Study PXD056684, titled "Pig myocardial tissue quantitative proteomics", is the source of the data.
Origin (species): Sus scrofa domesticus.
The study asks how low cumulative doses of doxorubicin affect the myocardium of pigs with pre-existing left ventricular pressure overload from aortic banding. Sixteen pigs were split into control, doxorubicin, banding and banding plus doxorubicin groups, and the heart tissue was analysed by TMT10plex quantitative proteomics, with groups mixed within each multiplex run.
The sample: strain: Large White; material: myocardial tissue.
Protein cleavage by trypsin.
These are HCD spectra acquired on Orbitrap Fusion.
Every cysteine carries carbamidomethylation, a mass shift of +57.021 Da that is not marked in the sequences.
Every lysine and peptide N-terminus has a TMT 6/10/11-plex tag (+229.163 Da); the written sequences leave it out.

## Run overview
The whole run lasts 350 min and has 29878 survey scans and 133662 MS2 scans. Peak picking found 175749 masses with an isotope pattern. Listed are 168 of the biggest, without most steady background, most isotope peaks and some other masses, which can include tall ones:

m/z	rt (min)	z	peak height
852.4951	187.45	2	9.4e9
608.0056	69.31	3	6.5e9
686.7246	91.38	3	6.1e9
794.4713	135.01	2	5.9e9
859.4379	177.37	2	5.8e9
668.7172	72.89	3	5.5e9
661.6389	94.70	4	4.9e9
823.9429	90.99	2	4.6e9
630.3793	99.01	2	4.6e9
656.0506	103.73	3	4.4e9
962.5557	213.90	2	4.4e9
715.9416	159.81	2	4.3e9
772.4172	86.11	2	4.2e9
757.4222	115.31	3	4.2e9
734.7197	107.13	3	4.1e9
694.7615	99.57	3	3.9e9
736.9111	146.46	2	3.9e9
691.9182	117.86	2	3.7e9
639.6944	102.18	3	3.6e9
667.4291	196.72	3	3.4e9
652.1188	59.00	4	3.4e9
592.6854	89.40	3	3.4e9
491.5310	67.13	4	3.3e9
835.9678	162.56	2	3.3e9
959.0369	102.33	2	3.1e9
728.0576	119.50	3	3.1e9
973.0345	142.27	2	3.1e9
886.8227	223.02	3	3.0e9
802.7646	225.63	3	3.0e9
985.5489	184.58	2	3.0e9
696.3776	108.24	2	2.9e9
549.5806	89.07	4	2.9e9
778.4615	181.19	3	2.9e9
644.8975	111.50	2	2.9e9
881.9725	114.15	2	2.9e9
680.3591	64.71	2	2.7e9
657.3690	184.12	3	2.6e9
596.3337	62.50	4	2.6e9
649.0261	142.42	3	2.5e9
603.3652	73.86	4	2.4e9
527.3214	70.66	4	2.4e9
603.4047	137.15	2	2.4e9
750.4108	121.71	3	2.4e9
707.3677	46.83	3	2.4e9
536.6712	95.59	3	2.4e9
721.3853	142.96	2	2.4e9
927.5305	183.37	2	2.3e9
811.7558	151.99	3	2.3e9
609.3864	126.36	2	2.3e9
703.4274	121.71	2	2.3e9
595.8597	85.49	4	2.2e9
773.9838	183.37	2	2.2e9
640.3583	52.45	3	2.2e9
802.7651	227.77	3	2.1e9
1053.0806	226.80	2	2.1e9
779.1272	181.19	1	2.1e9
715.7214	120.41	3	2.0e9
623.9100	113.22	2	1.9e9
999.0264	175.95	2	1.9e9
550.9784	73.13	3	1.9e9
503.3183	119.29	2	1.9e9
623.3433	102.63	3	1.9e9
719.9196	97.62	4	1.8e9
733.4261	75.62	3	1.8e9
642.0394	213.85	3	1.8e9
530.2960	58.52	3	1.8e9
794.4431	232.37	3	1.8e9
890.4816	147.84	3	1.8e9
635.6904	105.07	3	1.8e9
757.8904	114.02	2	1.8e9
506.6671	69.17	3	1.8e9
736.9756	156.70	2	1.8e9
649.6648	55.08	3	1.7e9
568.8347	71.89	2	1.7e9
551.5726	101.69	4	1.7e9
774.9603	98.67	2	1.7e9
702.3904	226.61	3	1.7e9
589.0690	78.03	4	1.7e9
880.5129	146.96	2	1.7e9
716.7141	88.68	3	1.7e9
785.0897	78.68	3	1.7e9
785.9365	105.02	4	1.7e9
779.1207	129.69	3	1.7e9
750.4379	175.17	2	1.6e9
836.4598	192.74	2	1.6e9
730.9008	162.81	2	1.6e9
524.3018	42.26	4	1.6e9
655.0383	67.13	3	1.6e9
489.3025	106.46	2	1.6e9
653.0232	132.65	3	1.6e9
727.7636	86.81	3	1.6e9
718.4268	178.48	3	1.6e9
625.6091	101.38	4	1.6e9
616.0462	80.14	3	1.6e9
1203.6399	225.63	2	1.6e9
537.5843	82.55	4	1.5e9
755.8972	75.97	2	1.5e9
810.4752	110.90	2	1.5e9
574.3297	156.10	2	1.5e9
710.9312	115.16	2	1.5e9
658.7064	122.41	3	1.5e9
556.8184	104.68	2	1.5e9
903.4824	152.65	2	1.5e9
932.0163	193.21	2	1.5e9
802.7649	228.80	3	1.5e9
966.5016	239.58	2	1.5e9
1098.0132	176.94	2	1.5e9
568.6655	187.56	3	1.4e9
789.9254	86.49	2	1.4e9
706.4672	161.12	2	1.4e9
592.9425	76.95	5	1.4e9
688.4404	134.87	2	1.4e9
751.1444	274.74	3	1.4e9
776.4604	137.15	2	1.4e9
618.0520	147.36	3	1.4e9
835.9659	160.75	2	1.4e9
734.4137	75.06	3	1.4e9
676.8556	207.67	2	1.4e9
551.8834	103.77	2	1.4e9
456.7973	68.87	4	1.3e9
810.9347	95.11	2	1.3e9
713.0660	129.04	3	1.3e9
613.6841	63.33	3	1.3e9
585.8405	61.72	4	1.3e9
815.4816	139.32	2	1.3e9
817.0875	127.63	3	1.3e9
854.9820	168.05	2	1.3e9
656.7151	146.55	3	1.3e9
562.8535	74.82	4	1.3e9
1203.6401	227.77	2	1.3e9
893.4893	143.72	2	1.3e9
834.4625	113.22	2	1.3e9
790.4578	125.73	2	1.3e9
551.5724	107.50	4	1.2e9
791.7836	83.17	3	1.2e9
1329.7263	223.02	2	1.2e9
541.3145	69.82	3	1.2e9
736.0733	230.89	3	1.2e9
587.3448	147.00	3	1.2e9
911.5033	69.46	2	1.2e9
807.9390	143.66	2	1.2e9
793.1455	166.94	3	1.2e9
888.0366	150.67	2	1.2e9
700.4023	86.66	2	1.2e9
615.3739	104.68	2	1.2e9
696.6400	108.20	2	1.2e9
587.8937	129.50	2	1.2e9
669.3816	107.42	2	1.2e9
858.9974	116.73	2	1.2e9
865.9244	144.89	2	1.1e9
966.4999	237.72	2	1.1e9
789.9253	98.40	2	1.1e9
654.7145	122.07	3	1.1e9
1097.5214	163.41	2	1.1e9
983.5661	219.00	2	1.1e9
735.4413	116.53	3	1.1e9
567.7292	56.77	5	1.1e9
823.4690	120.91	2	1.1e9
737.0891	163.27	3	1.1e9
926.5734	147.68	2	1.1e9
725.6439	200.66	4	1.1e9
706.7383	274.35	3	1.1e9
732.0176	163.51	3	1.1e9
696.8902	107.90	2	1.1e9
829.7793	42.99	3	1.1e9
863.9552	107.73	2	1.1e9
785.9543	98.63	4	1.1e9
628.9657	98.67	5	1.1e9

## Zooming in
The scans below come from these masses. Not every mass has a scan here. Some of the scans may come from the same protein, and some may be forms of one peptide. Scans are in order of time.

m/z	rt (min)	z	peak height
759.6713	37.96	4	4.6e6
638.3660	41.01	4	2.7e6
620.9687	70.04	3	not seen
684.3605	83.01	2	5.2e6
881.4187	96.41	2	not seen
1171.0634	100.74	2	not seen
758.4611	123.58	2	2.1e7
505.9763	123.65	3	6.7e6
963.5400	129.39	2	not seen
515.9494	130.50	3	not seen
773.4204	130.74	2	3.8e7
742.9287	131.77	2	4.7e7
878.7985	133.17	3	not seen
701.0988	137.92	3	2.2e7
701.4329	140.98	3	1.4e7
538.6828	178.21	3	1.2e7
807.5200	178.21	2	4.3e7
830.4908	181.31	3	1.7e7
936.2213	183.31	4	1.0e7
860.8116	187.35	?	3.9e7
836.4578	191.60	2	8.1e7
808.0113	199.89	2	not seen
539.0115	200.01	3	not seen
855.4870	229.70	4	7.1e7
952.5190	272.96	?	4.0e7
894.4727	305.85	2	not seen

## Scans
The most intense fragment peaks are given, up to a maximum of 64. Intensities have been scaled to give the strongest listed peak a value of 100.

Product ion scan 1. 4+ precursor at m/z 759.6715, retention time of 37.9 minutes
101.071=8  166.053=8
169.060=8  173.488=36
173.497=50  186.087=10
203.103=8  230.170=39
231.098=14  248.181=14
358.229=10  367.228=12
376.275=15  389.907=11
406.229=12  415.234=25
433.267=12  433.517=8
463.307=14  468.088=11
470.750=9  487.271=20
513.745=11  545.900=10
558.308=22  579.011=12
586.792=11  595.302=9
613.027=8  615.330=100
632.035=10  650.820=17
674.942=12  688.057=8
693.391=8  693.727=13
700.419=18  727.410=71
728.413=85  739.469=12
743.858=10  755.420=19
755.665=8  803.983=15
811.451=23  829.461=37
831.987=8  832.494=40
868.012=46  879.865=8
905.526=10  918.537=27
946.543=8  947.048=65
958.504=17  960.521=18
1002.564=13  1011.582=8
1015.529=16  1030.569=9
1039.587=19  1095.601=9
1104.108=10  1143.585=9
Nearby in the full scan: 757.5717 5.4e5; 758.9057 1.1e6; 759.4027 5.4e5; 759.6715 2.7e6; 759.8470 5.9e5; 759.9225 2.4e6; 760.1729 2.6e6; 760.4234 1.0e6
Identified fragments: 376.275 [y1], 545.900 [y3++], 674.942 [y5++], 739.469 [y6++], 803.983 [y7++], 832.494 [y8++], 868.012 [y9++], 579.011 [y9+++], 918.537 [y10++], 947.048 [y11++], 1039.587 [y13++], 693.391 [y13+++], 1104.108 [y14++], 358.229 [b1], 487.271 [b2], 558.308 [b3], 615.330 [b4], 728.413 [b5], 829.461 [b6], 958.504 [b7], 1015.529 [b8], 1143.585 [b9], 1002.564 [y12-NH3++], 1095.601 [y14-NH3++], 811.451 [b6-H2O], 700.419 [a5], 755.420 [parent-NH3++++], 186.087 [internal GQ], 203.103 [internal TE-CO], 231.098 [internal TE], 101.071 [Imm-Q], 230.170 [tag ion], 693.727 [y13+++ M+1], 755.665 [parent-NH3++++ M+1]
What it could be:
#1 QEAGITEGQGTAGEEEEKKK, probability 0.99
Protein: Density-regulated protein (DENR, A0A8D1PND3)

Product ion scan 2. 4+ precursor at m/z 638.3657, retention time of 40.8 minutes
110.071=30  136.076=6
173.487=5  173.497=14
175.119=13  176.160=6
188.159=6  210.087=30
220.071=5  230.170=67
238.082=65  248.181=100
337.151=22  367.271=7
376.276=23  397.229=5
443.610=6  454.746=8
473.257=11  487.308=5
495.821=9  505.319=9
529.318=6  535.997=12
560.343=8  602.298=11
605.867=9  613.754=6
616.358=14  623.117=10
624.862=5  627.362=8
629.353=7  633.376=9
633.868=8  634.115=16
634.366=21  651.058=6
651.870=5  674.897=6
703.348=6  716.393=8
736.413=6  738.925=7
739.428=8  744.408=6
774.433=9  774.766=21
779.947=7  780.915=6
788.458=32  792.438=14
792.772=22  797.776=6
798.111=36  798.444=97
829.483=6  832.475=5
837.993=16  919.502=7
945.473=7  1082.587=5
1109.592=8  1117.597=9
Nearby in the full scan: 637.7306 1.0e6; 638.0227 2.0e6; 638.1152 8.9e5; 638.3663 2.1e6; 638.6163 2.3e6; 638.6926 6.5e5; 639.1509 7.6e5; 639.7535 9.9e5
Identified fragments: 376.276 [y1], 367.271 [y2++], 495.821 [y4++], 560.343 [y5++], 624.862 [y6++], 535.997 [y7+++], 736.413 [y12+++], 473.257 [b2], 602.298 [b3], 703.348 [b4], 945.473 [b6], 651.870 [b7++], 716.393 [b8++], 780.915 [b9++], 487.308 [y4-NH3++], 633.868 [parent-H2O++++], 634.115 [parent-NH3++++], 230.170 [tag ion], 634.366 [parent-NH3++++ M+1]
What it could be:
#1 NEETLEKEEQEKK, probability 0.99
Protein: Small ribosomal subunit protein mS25 (MRPS25, A0A8D1FBS2)

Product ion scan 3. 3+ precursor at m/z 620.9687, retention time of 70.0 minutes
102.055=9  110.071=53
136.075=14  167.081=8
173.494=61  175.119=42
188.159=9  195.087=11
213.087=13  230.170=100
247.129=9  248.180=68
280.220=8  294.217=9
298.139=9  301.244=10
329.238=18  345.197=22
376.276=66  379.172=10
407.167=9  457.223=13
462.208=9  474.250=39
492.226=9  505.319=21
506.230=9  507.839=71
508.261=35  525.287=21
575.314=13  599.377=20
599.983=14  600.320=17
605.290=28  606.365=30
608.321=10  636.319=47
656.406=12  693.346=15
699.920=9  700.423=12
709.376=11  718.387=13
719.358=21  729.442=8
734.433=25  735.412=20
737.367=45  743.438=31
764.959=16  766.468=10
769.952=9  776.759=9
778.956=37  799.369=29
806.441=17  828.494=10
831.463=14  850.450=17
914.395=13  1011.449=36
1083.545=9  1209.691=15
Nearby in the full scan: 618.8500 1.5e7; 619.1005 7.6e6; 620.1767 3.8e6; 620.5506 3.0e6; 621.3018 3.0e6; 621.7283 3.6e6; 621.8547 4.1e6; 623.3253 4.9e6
Identified fragments: 175.119 [y1], 474.250 [y4], 605.290 [y5], 799.369 [y7], 914.395 [y8], 1011.449 [y9], 506.230 [y9++], 345.197 [b1], 508.261 [b2], 636.319 [b3], 737.367 [b4], 850.450 [b5], 457.223 [y4-NH3], 719.358 [b4-H2O], 608.321 [a3], 709.376 [a4], 407.167 [internal PDGH], 110.071 [Imm-H], 136.075 [Imm-Y], 230.170 [tag ion]
What it could be:
#1 DYQTLPDGHMPAMR, probability 0.99
Protein: Actin binding LIM protein 1 (A0A4X1T2U2)

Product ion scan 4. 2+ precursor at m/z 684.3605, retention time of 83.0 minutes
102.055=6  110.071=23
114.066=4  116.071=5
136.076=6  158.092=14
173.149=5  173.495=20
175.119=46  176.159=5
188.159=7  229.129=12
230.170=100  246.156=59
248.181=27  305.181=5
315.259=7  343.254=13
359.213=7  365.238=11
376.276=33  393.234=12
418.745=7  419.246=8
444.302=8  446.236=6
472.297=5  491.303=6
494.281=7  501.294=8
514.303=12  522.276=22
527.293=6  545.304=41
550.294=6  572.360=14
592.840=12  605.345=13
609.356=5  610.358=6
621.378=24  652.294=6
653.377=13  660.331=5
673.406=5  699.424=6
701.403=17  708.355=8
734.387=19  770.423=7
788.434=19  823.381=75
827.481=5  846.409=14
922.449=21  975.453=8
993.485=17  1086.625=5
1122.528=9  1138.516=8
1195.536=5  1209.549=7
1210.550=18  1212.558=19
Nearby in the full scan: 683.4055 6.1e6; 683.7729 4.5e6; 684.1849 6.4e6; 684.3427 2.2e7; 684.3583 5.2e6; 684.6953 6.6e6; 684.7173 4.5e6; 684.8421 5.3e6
Identified fragments: nothing assigned
What it could be: no peptide assigned
A peptide near this m/z would explain some peaks: YEWDVAEAR (2+, m/z 684.34): 175.119 [y1], 246.156 [y2], 446.236 [y4], 522.276 [b2], 545.304 [y5], 660.331 [y6], 708.355 [b3], 823.381 [b4], 846.409 [y7], 922.449 [b5], 975.453 [y8], 993.485 [b6], 1122.528 [b7]

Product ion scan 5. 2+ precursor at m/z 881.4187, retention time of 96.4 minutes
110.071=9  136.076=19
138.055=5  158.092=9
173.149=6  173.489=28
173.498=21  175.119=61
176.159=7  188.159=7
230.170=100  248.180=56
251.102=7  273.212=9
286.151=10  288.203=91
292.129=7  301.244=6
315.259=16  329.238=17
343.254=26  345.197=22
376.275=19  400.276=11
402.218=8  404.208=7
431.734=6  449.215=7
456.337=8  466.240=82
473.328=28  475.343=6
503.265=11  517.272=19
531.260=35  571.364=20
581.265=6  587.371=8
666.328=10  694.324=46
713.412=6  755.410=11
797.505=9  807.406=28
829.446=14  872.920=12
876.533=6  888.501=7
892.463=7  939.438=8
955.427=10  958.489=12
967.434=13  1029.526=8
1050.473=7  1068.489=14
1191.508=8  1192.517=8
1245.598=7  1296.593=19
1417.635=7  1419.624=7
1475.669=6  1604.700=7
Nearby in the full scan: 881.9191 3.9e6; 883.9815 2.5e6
Identified fragments: 175.119 [y1], 466.240 [y3], 581.265 [y4], 955.427 [y7], 1417.635 [y11], 345.197 [b1], 402.218 [b2], 531.260 [b3], 694.324 [b4], 807.406 [b5], 967.434 [b6], 1068.489 [b7], 1296.593 [b9], 158.092 [y1-NH3], 286.151 [y2-NH3], 449.215 [y3-NH3], 1050.473 [b7-H2O], 503.265 [a3], 666.328 [a4], 939.438 [a6], 136.076 [Imm-Y], 230.170 [tag ion]
What it could be:
#1 N[Deamidated]GEYLCTLDYQR, probability 0.99
Protein: Actin binding LIM protein 1 (A0A4X1T2U2)

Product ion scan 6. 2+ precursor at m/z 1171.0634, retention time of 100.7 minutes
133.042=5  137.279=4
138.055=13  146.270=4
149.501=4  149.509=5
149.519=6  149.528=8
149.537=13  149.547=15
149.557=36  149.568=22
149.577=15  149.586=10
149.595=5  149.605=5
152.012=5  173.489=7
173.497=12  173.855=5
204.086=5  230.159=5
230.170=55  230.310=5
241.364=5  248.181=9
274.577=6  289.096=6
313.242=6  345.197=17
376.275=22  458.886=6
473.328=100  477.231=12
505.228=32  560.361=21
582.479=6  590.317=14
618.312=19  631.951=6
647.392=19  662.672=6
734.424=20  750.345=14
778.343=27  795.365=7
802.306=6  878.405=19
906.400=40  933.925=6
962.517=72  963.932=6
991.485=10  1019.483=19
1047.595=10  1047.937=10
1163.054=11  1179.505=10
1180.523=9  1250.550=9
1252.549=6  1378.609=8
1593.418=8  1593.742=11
Identified fragments: 376.275 [y1], 473.328 [y2], 560.361 [y3], 647.392 [y4], 734.424 [y5], 962.517 [y7], 345.197 [b1], 505.228 [b2], 618.312 [b3], 778.343 [b4], 906.400 [b5], 1019.483 [b6], 1179.505 [b7], 1250.550 [b8], 1378.609 [b9], 477.231 [a2], 590.317 [a3], 750.345 [a4], 878.405 [a5], 991.485 [a6], 289.096 [internal CQ], 133.042 [Imm-C(cam)], 230.170 [tag ion]
What it could be:
#1 DCLCQLCAQPMSSSPK with an M+1 precursor, probability 0.99
Protein: Actin binding LIM protein 1 (A0A4X1T2U2)

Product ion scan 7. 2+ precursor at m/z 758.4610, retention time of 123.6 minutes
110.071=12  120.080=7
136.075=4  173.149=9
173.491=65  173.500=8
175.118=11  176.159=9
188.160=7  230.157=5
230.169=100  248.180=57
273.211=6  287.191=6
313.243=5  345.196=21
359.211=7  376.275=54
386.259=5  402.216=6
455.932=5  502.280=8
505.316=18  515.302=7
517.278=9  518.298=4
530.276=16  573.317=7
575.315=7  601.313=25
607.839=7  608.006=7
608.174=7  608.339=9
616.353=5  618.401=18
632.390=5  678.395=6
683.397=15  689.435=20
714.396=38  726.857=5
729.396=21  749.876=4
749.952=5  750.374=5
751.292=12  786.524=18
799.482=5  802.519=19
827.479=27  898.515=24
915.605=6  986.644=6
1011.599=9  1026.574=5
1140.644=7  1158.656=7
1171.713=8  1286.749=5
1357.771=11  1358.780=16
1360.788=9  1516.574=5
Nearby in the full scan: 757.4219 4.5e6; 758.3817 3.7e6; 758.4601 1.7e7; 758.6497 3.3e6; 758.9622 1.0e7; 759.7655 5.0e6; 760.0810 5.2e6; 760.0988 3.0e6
Identified fragments: 376.275 [y1], 505.316 [y2], 618.401 [y3], 689.435 [y4], 802.519 [y5], 915.605 [y6], 986.644 [y7], 1171.713 [y9], 345.196 [b1], 402.216 [b2], 530.276 [b3], 601.313 [b4], 714.396 [b5], 827.479 [b6], 898.515 [b7], 1011.599 [b8], 1140.644 [b9], 502.280 [a3], 573.317 [a4], 799.482 [a6], 749.952 [parent-NH3++], 230.169 [tag ion]
What it could be:
#1 N[Deamidated]GQALLALEK, probability 0.99
Protein: Actin binding LIM protein 1 (A0A4X1T2U2)

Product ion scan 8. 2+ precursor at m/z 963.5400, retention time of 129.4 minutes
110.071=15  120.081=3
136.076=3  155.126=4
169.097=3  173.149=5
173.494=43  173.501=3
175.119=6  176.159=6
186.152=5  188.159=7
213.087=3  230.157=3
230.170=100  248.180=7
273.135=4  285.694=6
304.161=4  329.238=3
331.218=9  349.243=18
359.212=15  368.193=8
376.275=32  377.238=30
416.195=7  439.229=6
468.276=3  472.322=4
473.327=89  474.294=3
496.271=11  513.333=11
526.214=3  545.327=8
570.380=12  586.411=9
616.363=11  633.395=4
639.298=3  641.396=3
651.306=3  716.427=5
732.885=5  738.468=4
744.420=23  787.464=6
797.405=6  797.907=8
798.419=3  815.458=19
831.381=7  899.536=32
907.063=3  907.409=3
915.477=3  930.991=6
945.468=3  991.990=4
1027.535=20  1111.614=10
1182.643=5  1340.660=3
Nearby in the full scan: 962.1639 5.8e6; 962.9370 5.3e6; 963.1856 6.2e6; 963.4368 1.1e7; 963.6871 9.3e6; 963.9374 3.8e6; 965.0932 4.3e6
Identified fragments: 376.275 [y1], 473.327 [y2], 586.411 [y3], 899.536 [y6], 1111.614 [y8], 1182.643 [y9], 377.238 [b1], 474.294 [b2], 545.327 [b3], 616.363 [b4], 744.420 [b5], 815.458 [b6], 1027.535 [b8], 1340.660 [b11], 349.243 [a1], 716.427 [a5], 787.464 [a6], 169.097 [internal PA], 213.087 [internal PD], 368.193 [internal PAAQ], 439.229 [internal PAAQA], 526.214 [internal PDPSE], 639.298 [internal PDPSEI], 120.081 [Imm-F], 230.170 [tag ion]
What it could be:
#1 FPAAQAPDPSEIPK, probability 0.99
Protein: Actin binding LIM protein 1 (A0A4X1T2U2)

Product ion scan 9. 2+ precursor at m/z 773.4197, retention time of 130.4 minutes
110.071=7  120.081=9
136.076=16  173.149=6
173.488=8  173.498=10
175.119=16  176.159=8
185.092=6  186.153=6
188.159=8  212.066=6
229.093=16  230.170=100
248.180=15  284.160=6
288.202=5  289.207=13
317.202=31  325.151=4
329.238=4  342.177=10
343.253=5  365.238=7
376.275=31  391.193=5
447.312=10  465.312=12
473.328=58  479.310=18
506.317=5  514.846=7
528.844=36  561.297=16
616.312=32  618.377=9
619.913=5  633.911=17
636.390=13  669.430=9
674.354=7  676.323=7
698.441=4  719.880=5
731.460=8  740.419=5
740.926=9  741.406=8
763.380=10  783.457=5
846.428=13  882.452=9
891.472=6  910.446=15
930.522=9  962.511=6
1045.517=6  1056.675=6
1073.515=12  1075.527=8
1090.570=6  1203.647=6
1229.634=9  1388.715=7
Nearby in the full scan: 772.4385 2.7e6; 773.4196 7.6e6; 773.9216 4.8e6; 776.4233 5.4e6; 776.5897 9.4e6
Identified fragments: 376.275 [y1], 473.328 [y2], 636.390 [y3], 783.457 [y4], 930.522 [y5], 1229.634 [y8], 317.202 [b1], 616.312 [b4], 763.380 [b5], 910.446 [b6], 1073.515 [b7], 618.377 [y3-H2O], 289.207 [a1], 882.452 [a6], 1045.517 [a7], 120.081 [Imm-F], 136.076 [Imm-Y], 230.170 [tag ion]
What it could be:
#1 SPSDFFYPK, probability 0.99
Protein: Actin binding LIM protein 1 (A0A4X1T2U2)

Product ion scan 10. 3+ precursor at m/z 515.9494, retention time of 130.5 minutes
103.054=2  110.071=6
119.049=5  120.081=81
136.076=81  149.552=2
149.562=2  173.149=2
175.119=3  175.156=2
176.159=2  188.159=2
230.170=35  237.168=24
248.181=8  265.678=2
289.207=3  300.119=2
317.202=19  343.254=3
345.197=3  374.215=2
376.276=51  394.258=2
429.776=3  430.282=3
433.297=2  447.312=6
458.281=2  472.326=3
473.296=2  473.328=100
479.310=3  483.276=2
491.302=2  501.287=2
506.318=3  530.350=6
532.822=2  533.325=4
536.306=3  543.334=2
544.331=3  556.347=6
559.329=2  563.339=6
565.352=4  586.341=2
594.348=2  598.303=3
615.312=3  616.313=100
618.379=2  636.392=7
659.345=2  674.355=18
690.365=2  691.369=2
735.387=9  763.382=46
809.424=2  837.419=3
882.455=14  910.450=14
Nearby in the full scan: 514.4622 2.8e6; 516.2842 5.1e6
Same neutral mass as scan 9, at another charge and at about the same time. The peaks in common include scan 9's b1, b4, b5, b6, y1, y2 and y3.
Identified fragments: 376.276 [y1], 473.328 [y2], 237.168 [y2++], 636.392 [y3], 317.202 [b1], 501.287 [b3], 616.313 [b4], 763.382 [b5], 910.450 [b6], 618.379 [y3-H2O], 483.276 [b3-H2O], 598.303 [b4-H2O], 289.207 [a1], 473.296 [a3], 735.387 [a5], 882.455 [a6], 300.119 [internal PSD], 120.081 [Imm-F], 136.076 [Imm-Y], 230.170 [tag ion]
What it could be:
#1 SPSDFFYPK, probability 0.99
Protein: Actin binding LIM protein 1 (A0A4X1T2U2)

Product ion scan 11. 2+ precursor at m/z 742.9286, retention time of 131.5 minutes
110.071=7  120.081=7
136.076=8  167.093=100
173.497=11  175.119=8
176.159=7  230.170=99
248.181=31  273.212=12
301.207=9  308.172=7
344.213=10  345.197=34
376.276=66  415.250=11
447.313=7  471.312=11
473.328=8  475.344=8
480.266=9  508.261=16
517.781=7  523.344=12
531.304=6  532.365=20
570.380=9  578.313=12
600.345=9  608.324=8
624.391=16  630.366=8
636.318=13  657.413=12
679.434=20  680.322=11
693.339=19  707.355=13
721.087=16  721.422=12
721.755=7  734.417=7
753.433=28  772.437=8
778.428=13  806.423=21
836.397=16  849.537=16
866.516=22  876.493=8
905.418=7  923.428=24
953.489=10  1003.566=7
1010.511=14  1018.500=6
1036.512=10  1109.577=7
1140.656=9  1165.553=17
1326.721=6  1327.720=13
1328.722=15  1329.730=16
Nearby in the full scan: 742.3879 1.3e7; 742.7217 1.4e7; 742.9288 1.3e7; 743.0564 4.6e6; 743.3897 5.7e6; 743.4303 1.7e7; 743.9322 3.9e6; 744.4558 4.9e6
Identified fragments: 376.276 [y1], 475.344 [y2], 532.365 [y3], 679.434 [y4], 849.537 [y6], 1140.656 [y8], 345.197 [b1], 508.261 [b2], 636.318 [b3], 693.339 [b4], 806.423 [b5], 953.489 [b6], 1010.511 [b7], 1109.577 [b8], 480.266 [a2], 608.324 [a3], 778.428 [a5], 734.417 [parent-NH3++], 120.081 [Imm-F], 136.076 [Imm-Y], 230.170 [tag ion]
What it could be:
#1 DYQGLFGVK, probability 0.99
Protein: Actin binding LIM protein 1 (A0A4X1T2U2)

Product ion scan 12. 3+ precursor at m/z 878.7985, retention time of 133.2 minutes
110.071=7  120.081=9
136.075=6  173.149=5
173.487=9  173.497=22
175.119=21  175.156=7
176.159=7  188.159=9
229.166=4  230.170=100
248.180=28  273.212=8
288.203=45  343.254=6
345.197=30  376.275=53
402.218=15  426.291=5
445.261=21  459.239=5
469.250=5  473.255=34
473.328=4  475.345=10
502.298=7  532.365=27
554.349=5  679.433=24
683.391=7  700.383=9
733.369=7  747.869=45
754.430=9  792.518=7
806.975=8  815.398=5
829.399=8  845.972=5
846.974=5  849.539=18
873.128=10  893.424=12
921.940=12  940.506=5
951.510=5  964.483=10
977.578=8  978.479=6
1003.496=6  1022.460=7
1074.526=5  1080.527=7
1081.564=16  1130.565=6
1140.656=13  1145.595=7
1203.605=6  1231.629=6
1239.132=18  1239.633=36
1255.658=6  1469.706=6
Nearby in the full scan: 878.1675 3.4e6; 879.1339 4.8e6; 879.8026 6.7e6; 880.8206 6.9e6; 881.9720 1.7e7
Relative to scan 11, the neutral mass is about 1149.53 Da heavier. Recurring here: that scan's b1, y1, y2, y3, y4, y6 and y8.
Identified fragments: 376.275 [y1], 475.345 [y2], 532.365 [y3], 679.433 [y4], 792.518 [y5], 849.539 [y6], 1140.656 [y8], 806.975 [y10++], 951.510 [y12++], 1081.564 [y14++], 1145.595 [y16++], 345.197 [b1], 402.218 [b2], 473.255 [b3], 733.369 [b5], 747.869 [b9++], 829.399 [b10++], 893.424 [b11++], 921.940 [b12++], 978.479 [b13++], 1080.527 [b15++], 445.261 [a3], 873.128 [parent-NH3+++], 120.081 [Imm-F], 136.075 [Imm-Y], 230.170 [tag ion]
What it could be:
#1 DGAPYCEKDYQGLFGVK, probability 0.99
Protein: Actin binding LIM protein 1 (A0A4X1T2U2)

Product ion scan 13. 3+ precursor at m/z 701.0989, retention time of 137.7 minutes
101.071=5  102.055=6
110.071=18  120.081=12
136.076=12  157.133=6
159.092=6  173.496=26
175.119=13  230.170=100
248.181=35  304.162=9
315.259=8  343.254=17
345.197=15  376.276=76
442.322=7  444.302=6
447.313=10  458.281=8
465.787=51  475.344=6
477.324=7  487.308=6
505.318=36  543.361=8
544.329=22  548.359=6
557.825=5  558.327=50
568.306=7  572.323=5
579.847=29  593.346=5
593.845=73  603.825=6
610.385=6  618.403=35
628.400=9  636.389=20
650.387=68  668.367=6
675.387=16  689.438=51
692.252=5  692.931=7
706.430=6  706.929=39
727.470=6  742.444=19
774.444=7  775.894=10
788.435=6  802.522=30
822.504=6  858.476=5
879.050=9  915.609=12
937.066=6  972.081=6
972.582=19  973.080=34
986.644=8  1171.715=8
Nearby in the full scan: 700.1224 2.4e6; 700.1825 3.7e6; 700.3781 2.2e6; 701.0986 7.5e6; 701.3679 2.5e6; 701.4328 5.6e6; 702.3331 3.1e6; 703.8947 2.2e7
Compared with scan 7, the neutral mass is about 585.37 Da heavier. Shared peaks include scan 7's y1, y2, y3, y4, y5, y6, y7 and y9.
Identified fragments: 376.276 [y1], 505.318 [y2], 618.403 [y3], 689.438 [y4], 802.522 [y5], 915.609 [y6], 986.644 [y7], 1171.715 [y9], 822.504 [y11++], 879.050 [y12++], 345.197 [b1], 458.281 [b2], 465.787 [b4++], 558.327 [b6++], 593.845 [b7++], 650.387 [b8++], 706.929 [b9++], 742.444 [b10++], 487.308 [y2-H2O], 101.071 [Imm-Q], 102.055 [Imm-E], 230.170 [tag ion]
What it could be:
#1 DIKN[Deamidated]GQALLALEK, probability 0.99
Protein: Actin binding LIM protein 1 (A0A4X1T2U2)

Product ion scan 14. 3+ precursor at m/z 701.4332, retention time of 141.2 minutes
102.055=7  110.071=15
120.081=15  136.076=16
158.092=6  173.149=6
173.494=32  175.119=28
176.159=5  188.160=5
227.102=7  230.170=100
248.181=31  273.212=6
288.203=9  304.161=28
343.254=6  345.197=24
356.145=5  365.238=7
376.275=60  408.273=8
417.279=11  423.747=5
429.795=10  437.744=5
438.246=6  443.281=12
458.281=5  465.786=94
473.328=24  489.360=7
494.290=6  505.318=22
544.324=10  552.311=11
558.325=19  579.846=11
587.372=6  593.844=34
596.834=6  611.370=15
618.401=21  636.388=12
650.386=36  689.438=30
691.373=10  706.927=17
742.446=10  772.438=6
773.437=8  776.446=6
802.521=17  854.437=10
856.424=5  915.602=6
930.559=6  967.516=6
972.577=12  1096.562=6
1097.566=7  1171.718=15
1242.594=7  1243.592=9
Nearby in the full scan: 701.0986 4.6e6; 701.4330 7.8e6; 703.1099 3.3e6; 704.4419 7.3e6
Identified fragments: 376.275 [y1], 505.318 [y2], 618.401 [y3], 689.438 [y4], 802.521 [y5], 915.602 [y6], 1171.718 [y9], 345.197 [b1], 458.281 [b2], 408.273 [b3++], 930.559 [b4], 465.786 [b4++], 558.325 [b6++], 593.844 [b7++], 650.386 [b8++], 706.927 [b9++], 742.446 [b10++], 102.055 [Imm-E], 230.170 [tag ion]
What it could be:
#1 DIKN[Deamidated]GQALLALEK with an M+1 precursor, probability 0.90
Protein: Actin binding LIM protein 1 (A0A4X1T2U2)

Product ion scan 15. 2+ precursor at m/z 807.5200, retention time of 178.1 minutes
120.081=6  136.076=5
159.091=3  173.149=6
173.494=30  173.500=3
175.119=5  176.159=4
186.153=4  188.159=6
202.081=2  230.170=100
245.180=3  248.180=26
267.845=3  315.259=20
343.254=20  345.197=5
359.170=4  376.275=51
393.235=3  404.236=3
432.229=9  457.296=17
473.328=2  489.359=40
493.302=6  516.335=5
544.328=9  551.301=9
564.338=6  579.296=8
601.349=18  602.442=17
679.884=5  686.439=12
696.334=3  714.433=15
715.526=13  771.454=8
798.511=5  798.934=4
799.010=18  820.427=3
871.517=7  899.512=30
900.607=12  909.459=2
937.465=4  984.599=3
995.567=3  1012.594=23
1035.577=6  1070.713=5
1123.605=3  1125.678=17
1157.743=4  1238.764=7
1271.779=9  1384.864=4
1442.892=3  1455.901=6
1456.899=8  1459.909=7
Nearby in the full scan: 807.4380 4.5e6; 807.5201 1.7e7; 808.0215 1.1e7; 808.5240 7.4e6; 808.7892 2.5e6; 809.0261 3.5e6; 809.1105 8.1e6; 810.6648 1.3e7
Identified fragments: 376.275 [y1], 489.359 [y2], 602.442 [y3], 715.526 [y4], 900.607 [y6], 1070.713 [y8], 1157.743 [y9], 1271.779 [y10], 343.254 [b1], 457.296 [b2], 544.328 [b3], 601.349 [b4], 714.433 [b5], 771.454 [b6], 899.512 [b7], 1012.594 [b8], 1125.678 [b9], 1238.764 [b10], 995.567 [b8-NH3], 315.259 [a1], 516.335 [a3], 686.439 [a5], 871.517 [a7], 984.599 [a8], 798.511 [parent-H2O++], 799.010 [parent-NH3++], 202.081 [internal NS], 230.170 [tag ion]
What it could be:
#1 LNSGLGQLILK, probability 0.99
Protein: Actin binding LIM protein 1 (A0A4X1T2U2)

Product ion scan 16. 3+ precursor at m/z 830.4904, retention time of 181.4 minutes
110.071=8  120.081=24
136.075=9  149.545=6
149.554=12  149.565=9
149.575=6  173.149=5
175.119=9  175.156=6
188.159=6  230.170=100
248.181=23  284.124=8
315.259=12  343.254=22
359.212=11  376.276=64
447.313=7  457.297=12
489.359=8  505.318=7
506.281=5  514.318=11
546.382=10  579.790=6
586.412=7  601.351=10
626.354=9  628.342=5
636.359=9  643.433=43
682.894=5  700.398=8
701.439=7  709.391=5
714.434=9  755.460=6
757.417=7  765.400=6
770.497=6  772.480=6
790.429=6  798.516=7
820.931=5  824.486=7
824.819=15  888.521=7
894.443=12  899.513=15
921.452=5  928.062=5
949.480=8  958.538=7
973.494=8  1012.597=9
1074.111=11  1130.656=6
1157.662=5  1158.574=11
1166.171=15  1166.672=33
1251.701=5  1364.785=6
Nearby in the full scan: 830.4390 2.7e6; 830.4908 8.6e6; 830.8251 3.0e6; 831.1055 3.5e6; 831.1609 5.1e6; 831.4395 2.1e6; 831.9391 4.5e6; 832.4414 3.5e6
Against scan 15, the neutral mass is about 875.42 Da heavier. Recurring here: scan 15's b1, b2, b4, b5, b7, b8 and y1. Shifted by that mass: scan 15's y2 to 1364.785 (y7 here).
Identified fragments: 376.276 [y1], 505.318 [y2], 636.359 [y3], 765.400 [y4], 894.443 [y5], 1251.701 [y6], 626.354 [y6++], 1364.785 [y7], 682.894 [y7++], 888.521 [y11++], 1074.111 [y15++], 343.254 [b1], 457.297 [b2], 601.351 [b4], 714.434 [b5], 899.513 [b7], 1012.597 [b8], 798.516 [b11++], 315.259 [a1], 824.486 [parent-H2O+++], 824.819 [parent-NH3+++], 230.170 [tag ion]
What it could be:
#1 LNSGLGQLILKEEMEK, probability 0.99
Protein: Actin binding LIM protein 1 (A0A4X1T2U2)

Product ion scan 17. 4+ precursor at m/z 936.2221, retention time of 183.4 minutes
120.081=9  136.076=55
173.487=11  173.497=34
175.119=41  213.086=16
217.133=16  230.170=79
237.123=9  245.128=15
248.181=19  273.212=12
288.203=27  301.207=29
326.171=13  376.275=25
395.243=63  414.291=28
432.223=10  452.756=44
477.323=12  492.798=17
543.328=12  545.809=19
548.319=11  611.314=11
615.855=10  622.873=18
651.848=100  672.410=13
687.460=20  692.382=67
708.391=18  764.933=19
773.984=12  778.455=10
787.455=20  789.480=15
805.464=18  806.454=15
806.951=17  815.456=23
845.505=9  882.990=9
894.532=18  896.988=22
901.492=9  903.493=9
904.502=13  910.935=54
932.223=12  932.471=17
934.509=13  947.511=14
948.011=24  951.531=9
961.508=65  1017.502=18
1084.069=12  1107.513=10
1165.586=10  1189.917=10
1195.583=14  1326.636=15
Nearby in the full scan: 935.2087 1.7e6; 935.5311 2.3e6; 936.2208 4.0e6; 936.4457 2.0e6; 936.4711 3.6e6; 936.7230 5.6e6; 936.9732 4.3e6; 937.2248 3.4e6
Identified fragments: 175.119 [y1], 432.223 [y3], 789.480 [y4], 395.243 [y4++], 904.502 [y5], 452.756 [y5++], 1326.636 [y9], 910.935 [y13++], 1107.513 [y16++], 1017.502 [y23+++], 301.207 [b1], 414.291 [b2], 692.382 [b4], 805.464 [b5], 934.509 [b6], 545.809 [b7++], 651.848 [b9++], 708.391 [b10++], 764.933 [b11++], 815.456 [b12++], 896.988 [b13++], 961.508 [b14++], 1189.917 [b26+++], 787.455 [b5-H2O], 806.454 [b12-H2O++], 273.212 [a1], 213.086 [internal PD], 217.133 [internal PF-CO], 245.128 [internal PF], 326.171 [internal PDL], 120.081 [Imm-F], 136.076 [Imm-Y], 230.170 [tag ion], 806.951 [b12-H2O++ M+1]
What it could be:
#1 AIYDIERPDLITYEPFYSSGYDDKQER, probability 0.99
Protein: Actin binding LIM protein 1 (A0A4X1T2U2)

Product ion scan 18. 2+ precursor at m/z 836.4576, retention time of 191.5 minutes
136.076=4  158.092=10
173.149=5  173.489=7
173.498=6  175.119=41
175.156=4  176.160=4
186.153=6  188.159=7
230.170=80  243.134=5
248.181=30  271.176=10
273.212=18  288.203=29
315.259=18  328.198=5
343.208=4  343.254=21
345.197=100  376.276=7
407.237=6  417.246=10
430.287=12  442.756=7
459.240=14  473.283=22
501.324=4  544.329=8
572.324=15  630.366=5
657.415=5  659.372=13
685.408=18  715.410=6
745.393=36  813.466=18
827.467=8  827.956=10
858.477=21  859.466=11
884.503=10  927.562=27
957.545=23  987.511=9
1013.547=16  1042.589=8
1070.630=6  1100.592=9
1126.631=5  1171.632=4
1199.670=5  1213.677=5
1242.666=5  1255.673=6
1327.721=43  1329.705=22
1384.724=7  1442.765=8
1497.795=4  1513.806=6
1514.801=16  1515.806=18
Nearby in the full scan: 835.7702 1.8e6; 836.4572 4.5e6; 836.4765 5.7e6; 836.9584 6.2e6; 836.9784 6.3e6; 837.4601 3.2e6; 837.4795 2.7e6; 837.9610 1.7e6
Identified fragments: 175.119 [y1], 288.203 [y2], 473.283 [y4], 1100.592 [y10], 1171.632 [y11], 1327.721 [y12], 345.197 [b1], 1384.724 [b11], 1497.795 [b12], 158.092 [y1-NH3], 271.176 [y2-NH3], 230.170 [tag ion]
What it could be:
#1 DRARAEEAAGQLR, probability 0.99
Protein: Retinol dehydrogenase 14 (RDH14, A0A8D1DLS4)
Looks chimeric with: LSAEDLVLEGAGLR (2+, m/z 836.48): 430.287 [b2], 501.324 [b3], 630.366 [b4], 715.410 [y7], 745.393 [b5], 858.477 [b6], 927.562 [y9], 957.545 [b7], 1042.589 [y10], 1070.630 [b8], 1199.670 [b9], 1242.666 [y12], 1329.705 [y13]

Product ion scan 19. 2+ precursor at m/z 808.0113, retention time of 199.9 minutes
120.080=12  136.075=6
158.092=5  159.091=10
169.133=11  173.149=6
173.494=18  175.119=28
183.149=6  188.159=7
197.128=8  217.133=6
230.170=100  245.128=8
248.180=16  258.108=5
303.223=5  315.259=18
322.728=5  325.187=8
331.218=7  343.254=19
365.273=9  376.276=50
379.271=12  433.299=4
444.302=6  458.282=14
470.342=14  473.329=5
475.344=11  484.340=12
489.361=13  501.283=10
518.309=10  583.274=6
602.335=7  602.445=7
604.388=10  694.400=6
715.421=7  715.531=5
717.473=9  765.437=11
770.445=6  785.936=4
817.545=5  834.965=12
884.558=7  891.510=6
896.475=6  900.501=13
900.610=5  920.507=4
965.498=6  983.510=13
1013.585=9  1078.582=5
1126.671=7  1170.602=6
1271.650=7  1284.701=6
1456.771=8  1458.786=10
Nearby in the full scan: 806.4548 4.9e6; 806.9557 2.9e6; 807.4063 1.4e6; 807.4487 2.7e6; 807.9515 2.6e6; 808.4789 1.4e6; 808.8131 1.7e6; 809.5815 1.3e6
Against scan 15, the neutral mass is about 0.98 Da heavier. The peaks in common include that scan's b1, y1, y2, y3, y4 and y6. Moved by the same mass: scan 15's b2 to 458.282, b4 to 602.335, b5 to 715.421, b7 to 900.501, b8 to 1013.585.
Identified fragments: 376.276 [y1], 489.361 [y2], 602.445 [y3], 715.531 [y4], 900.610 [y6], 343.254 [b1], 458.282 [b2], 602.335 [b4], 715.421 [b5], 900.501 [b7], 1013.585 [b8], 1126.671 [b9], 315.259 [a1], 230.170 [tag ion]
What it could be:
#1 LN[Deamidated]SGLGQLILK, probability 0.99
Protein: Actin binding LIM protein 1 (A0A4X1T2U2)

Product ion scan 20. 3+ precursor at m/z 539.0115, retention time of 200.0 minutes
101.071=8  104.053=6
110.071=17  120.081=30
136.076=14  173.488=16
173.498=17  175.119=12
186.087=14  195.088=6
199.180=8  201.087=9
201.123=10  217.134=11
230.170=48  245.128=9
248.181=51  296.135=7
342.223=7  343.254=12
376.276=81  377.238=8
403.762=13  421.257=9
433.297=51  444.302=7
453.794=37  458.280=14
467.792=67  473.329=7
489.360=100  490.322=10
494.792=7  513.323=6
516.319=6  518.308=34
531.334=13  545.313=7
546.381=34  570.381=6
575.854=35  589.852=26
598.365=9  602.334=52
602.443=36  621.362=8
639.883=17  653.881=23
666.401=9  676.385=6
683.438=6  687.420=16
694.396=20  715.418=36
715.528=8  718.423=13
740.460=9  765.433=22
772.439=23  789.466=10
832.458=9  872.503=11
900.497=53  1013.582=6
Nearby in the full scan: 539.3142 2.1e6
The same neutral mass as scan 19, at another charge and at about the same time. Recurring here: scan 19's b4, b5, b7, b8, y1, y2, y3 and y4.
Identified fragments: 376.276 [y1], 489.360 [y2], 602.443 [y3], 715.528 [y4], 343.254 [b1], 458.280 [b2], 545.313 [b3], 602.334 [b4], 715.418 [b5], 772.439 [b6], 900.497 [b7], 1013.582 [b8], 687.420 [a5], 872.503 [a7], 101.071 [Imm-Q], 230.170 [tag ion]
What it could be:
#1 LN[Deamidated]SGLGQLILK, probability 0.99
Protein: Actin binding LIM protein 1 (A0A4X1T2U2)

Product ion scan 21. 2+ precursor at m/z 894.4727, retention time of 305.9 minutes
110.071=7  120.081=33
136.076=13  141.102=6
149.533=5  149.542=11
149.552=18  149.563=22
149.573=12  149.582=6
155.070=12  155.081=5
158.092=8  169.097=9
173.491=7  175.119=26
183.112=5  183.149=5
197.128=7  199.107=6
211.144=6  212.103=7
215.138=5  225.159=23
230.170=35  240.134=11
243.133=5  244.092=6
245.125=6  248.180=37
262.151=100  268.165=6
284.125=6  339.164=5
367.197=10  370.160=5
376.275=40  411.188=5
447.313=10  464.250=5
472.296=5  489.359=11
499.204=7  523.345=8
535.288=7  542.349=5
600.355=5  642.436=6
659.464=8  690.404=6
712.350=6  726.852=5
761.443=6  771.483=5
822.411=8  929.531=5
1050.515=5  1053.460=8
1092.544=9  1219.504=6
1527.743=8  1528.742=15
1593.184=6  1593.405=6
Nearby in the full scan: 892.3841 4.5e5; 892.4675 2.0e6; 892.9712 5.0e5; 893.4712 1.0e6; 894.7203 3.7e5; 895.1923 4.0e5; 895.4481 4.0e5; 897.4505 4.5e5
Identified fragments: nothing assigned
What it could be: unassigned

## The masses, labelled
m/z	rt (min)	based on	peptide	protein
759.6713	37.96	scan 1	QEAGITEGQGTAGEEEEKKK	DENR
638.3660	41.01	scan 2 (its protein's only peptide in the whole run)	NEETLEKEEQEKK	MRPS25 (rests on one peptide)
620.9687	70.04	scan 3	DYQTLPDGHMPAMR	Actin binding LIM protein 1 (A0A4X1T2U2)
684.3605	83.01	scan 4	unknown	-
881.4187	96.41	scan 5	N[Deamidated]GEYLCTLDYQR	Actin binding LIM protein 1 (A0A4X1T2U2)
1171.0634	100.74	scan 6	DCLCQLCAQPMSSSPK with an M+1 precursor	Actin binding LIM protein 1 (A0A4X1T2U2)
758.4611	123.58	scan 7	N[Deamidated]GQALLALEK	Actin binding LIM protein 1 (A0A4X1T2U2)
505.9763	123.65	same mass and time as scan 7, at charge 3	N[Deamidated]GQALLALEK	Actin binding LIM protein 1 (A0A4X1T2U2)
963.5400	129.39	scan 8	FPAAQAPDPSEIPK	Actin binding LIM protein 1 (A0A4X1T2U2)
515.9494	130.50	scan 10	SPSDFFYPK	Actin binding LIM protein 1 (A0A4X1T2U2)
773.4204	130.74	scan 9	SPSDFFYPK	Actin binding LIM protein 1 (A0A4X1T2U2)
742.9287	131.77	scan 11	DYQGLFGVK	Actin binding LIM protein 1 (A0A4X1T2U2)
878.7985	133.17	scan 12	DGAPYCEKDYQGLFGVK	Actin binding LIM protein 1 (A0A4X1T2U2)
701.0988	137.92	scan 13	DIKN[Deamidated]GQALLALEK	Actin binding LIM protein 1 (A0A4X1T2U2)
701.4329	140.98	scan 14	DIKN[Deamidated]GQALLALEK with an M+1 precursor	Actin binding LIM protein 1 (A0A4X1T2U2)
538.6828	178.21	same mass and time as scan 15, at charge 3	LNSGLGQLILK	Actin binding LIM protein 1 (A0A4X1T2U2)
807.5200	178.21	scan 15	LNSGLGQLILK	Actin binding LIM protein 1 (A0A4X1T2U2)
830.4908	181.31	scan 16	LNSGLGQLILKEEMEK	Actin binding LIM protein 1 (A0A4X1T2U2)
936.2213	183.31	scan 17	AIYDIERPDLITYEPFYSSGYDDKQER	Actin binding LIM protein 1 (A0A4X1T2U2)
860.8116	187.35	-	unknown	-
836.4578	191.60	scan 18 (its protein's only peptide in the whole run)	DRARAEEAAGQLR	RDH14 (rests on one peptide)
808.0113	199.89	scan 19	LN[Deamidated]SGLGQLILK	Actin binding LIM protein 1 (A0A4X1T2U2)
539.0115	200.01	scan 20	LN[Deamidated]SGLGQLILK	Actin binding LIM protein 1 (A0A4X1T2U2)
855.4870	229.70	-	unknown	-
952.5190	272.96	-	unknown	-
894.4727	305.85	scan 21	unknown	-

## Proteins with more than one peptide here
- Scans 3, 5, 6, 7, 8, 9, 10, 11, 12, 13, 14, 15, 16, 17, 19 and 20: 12 peptides of Actin binding LIM protein 1 (A0A4X1T2U2). These scans cover residues 81-92, 143-158, 172-184, 208-224, 294-302, 362-388, 520-533, 580-595 and 659-672 of its 750 residues.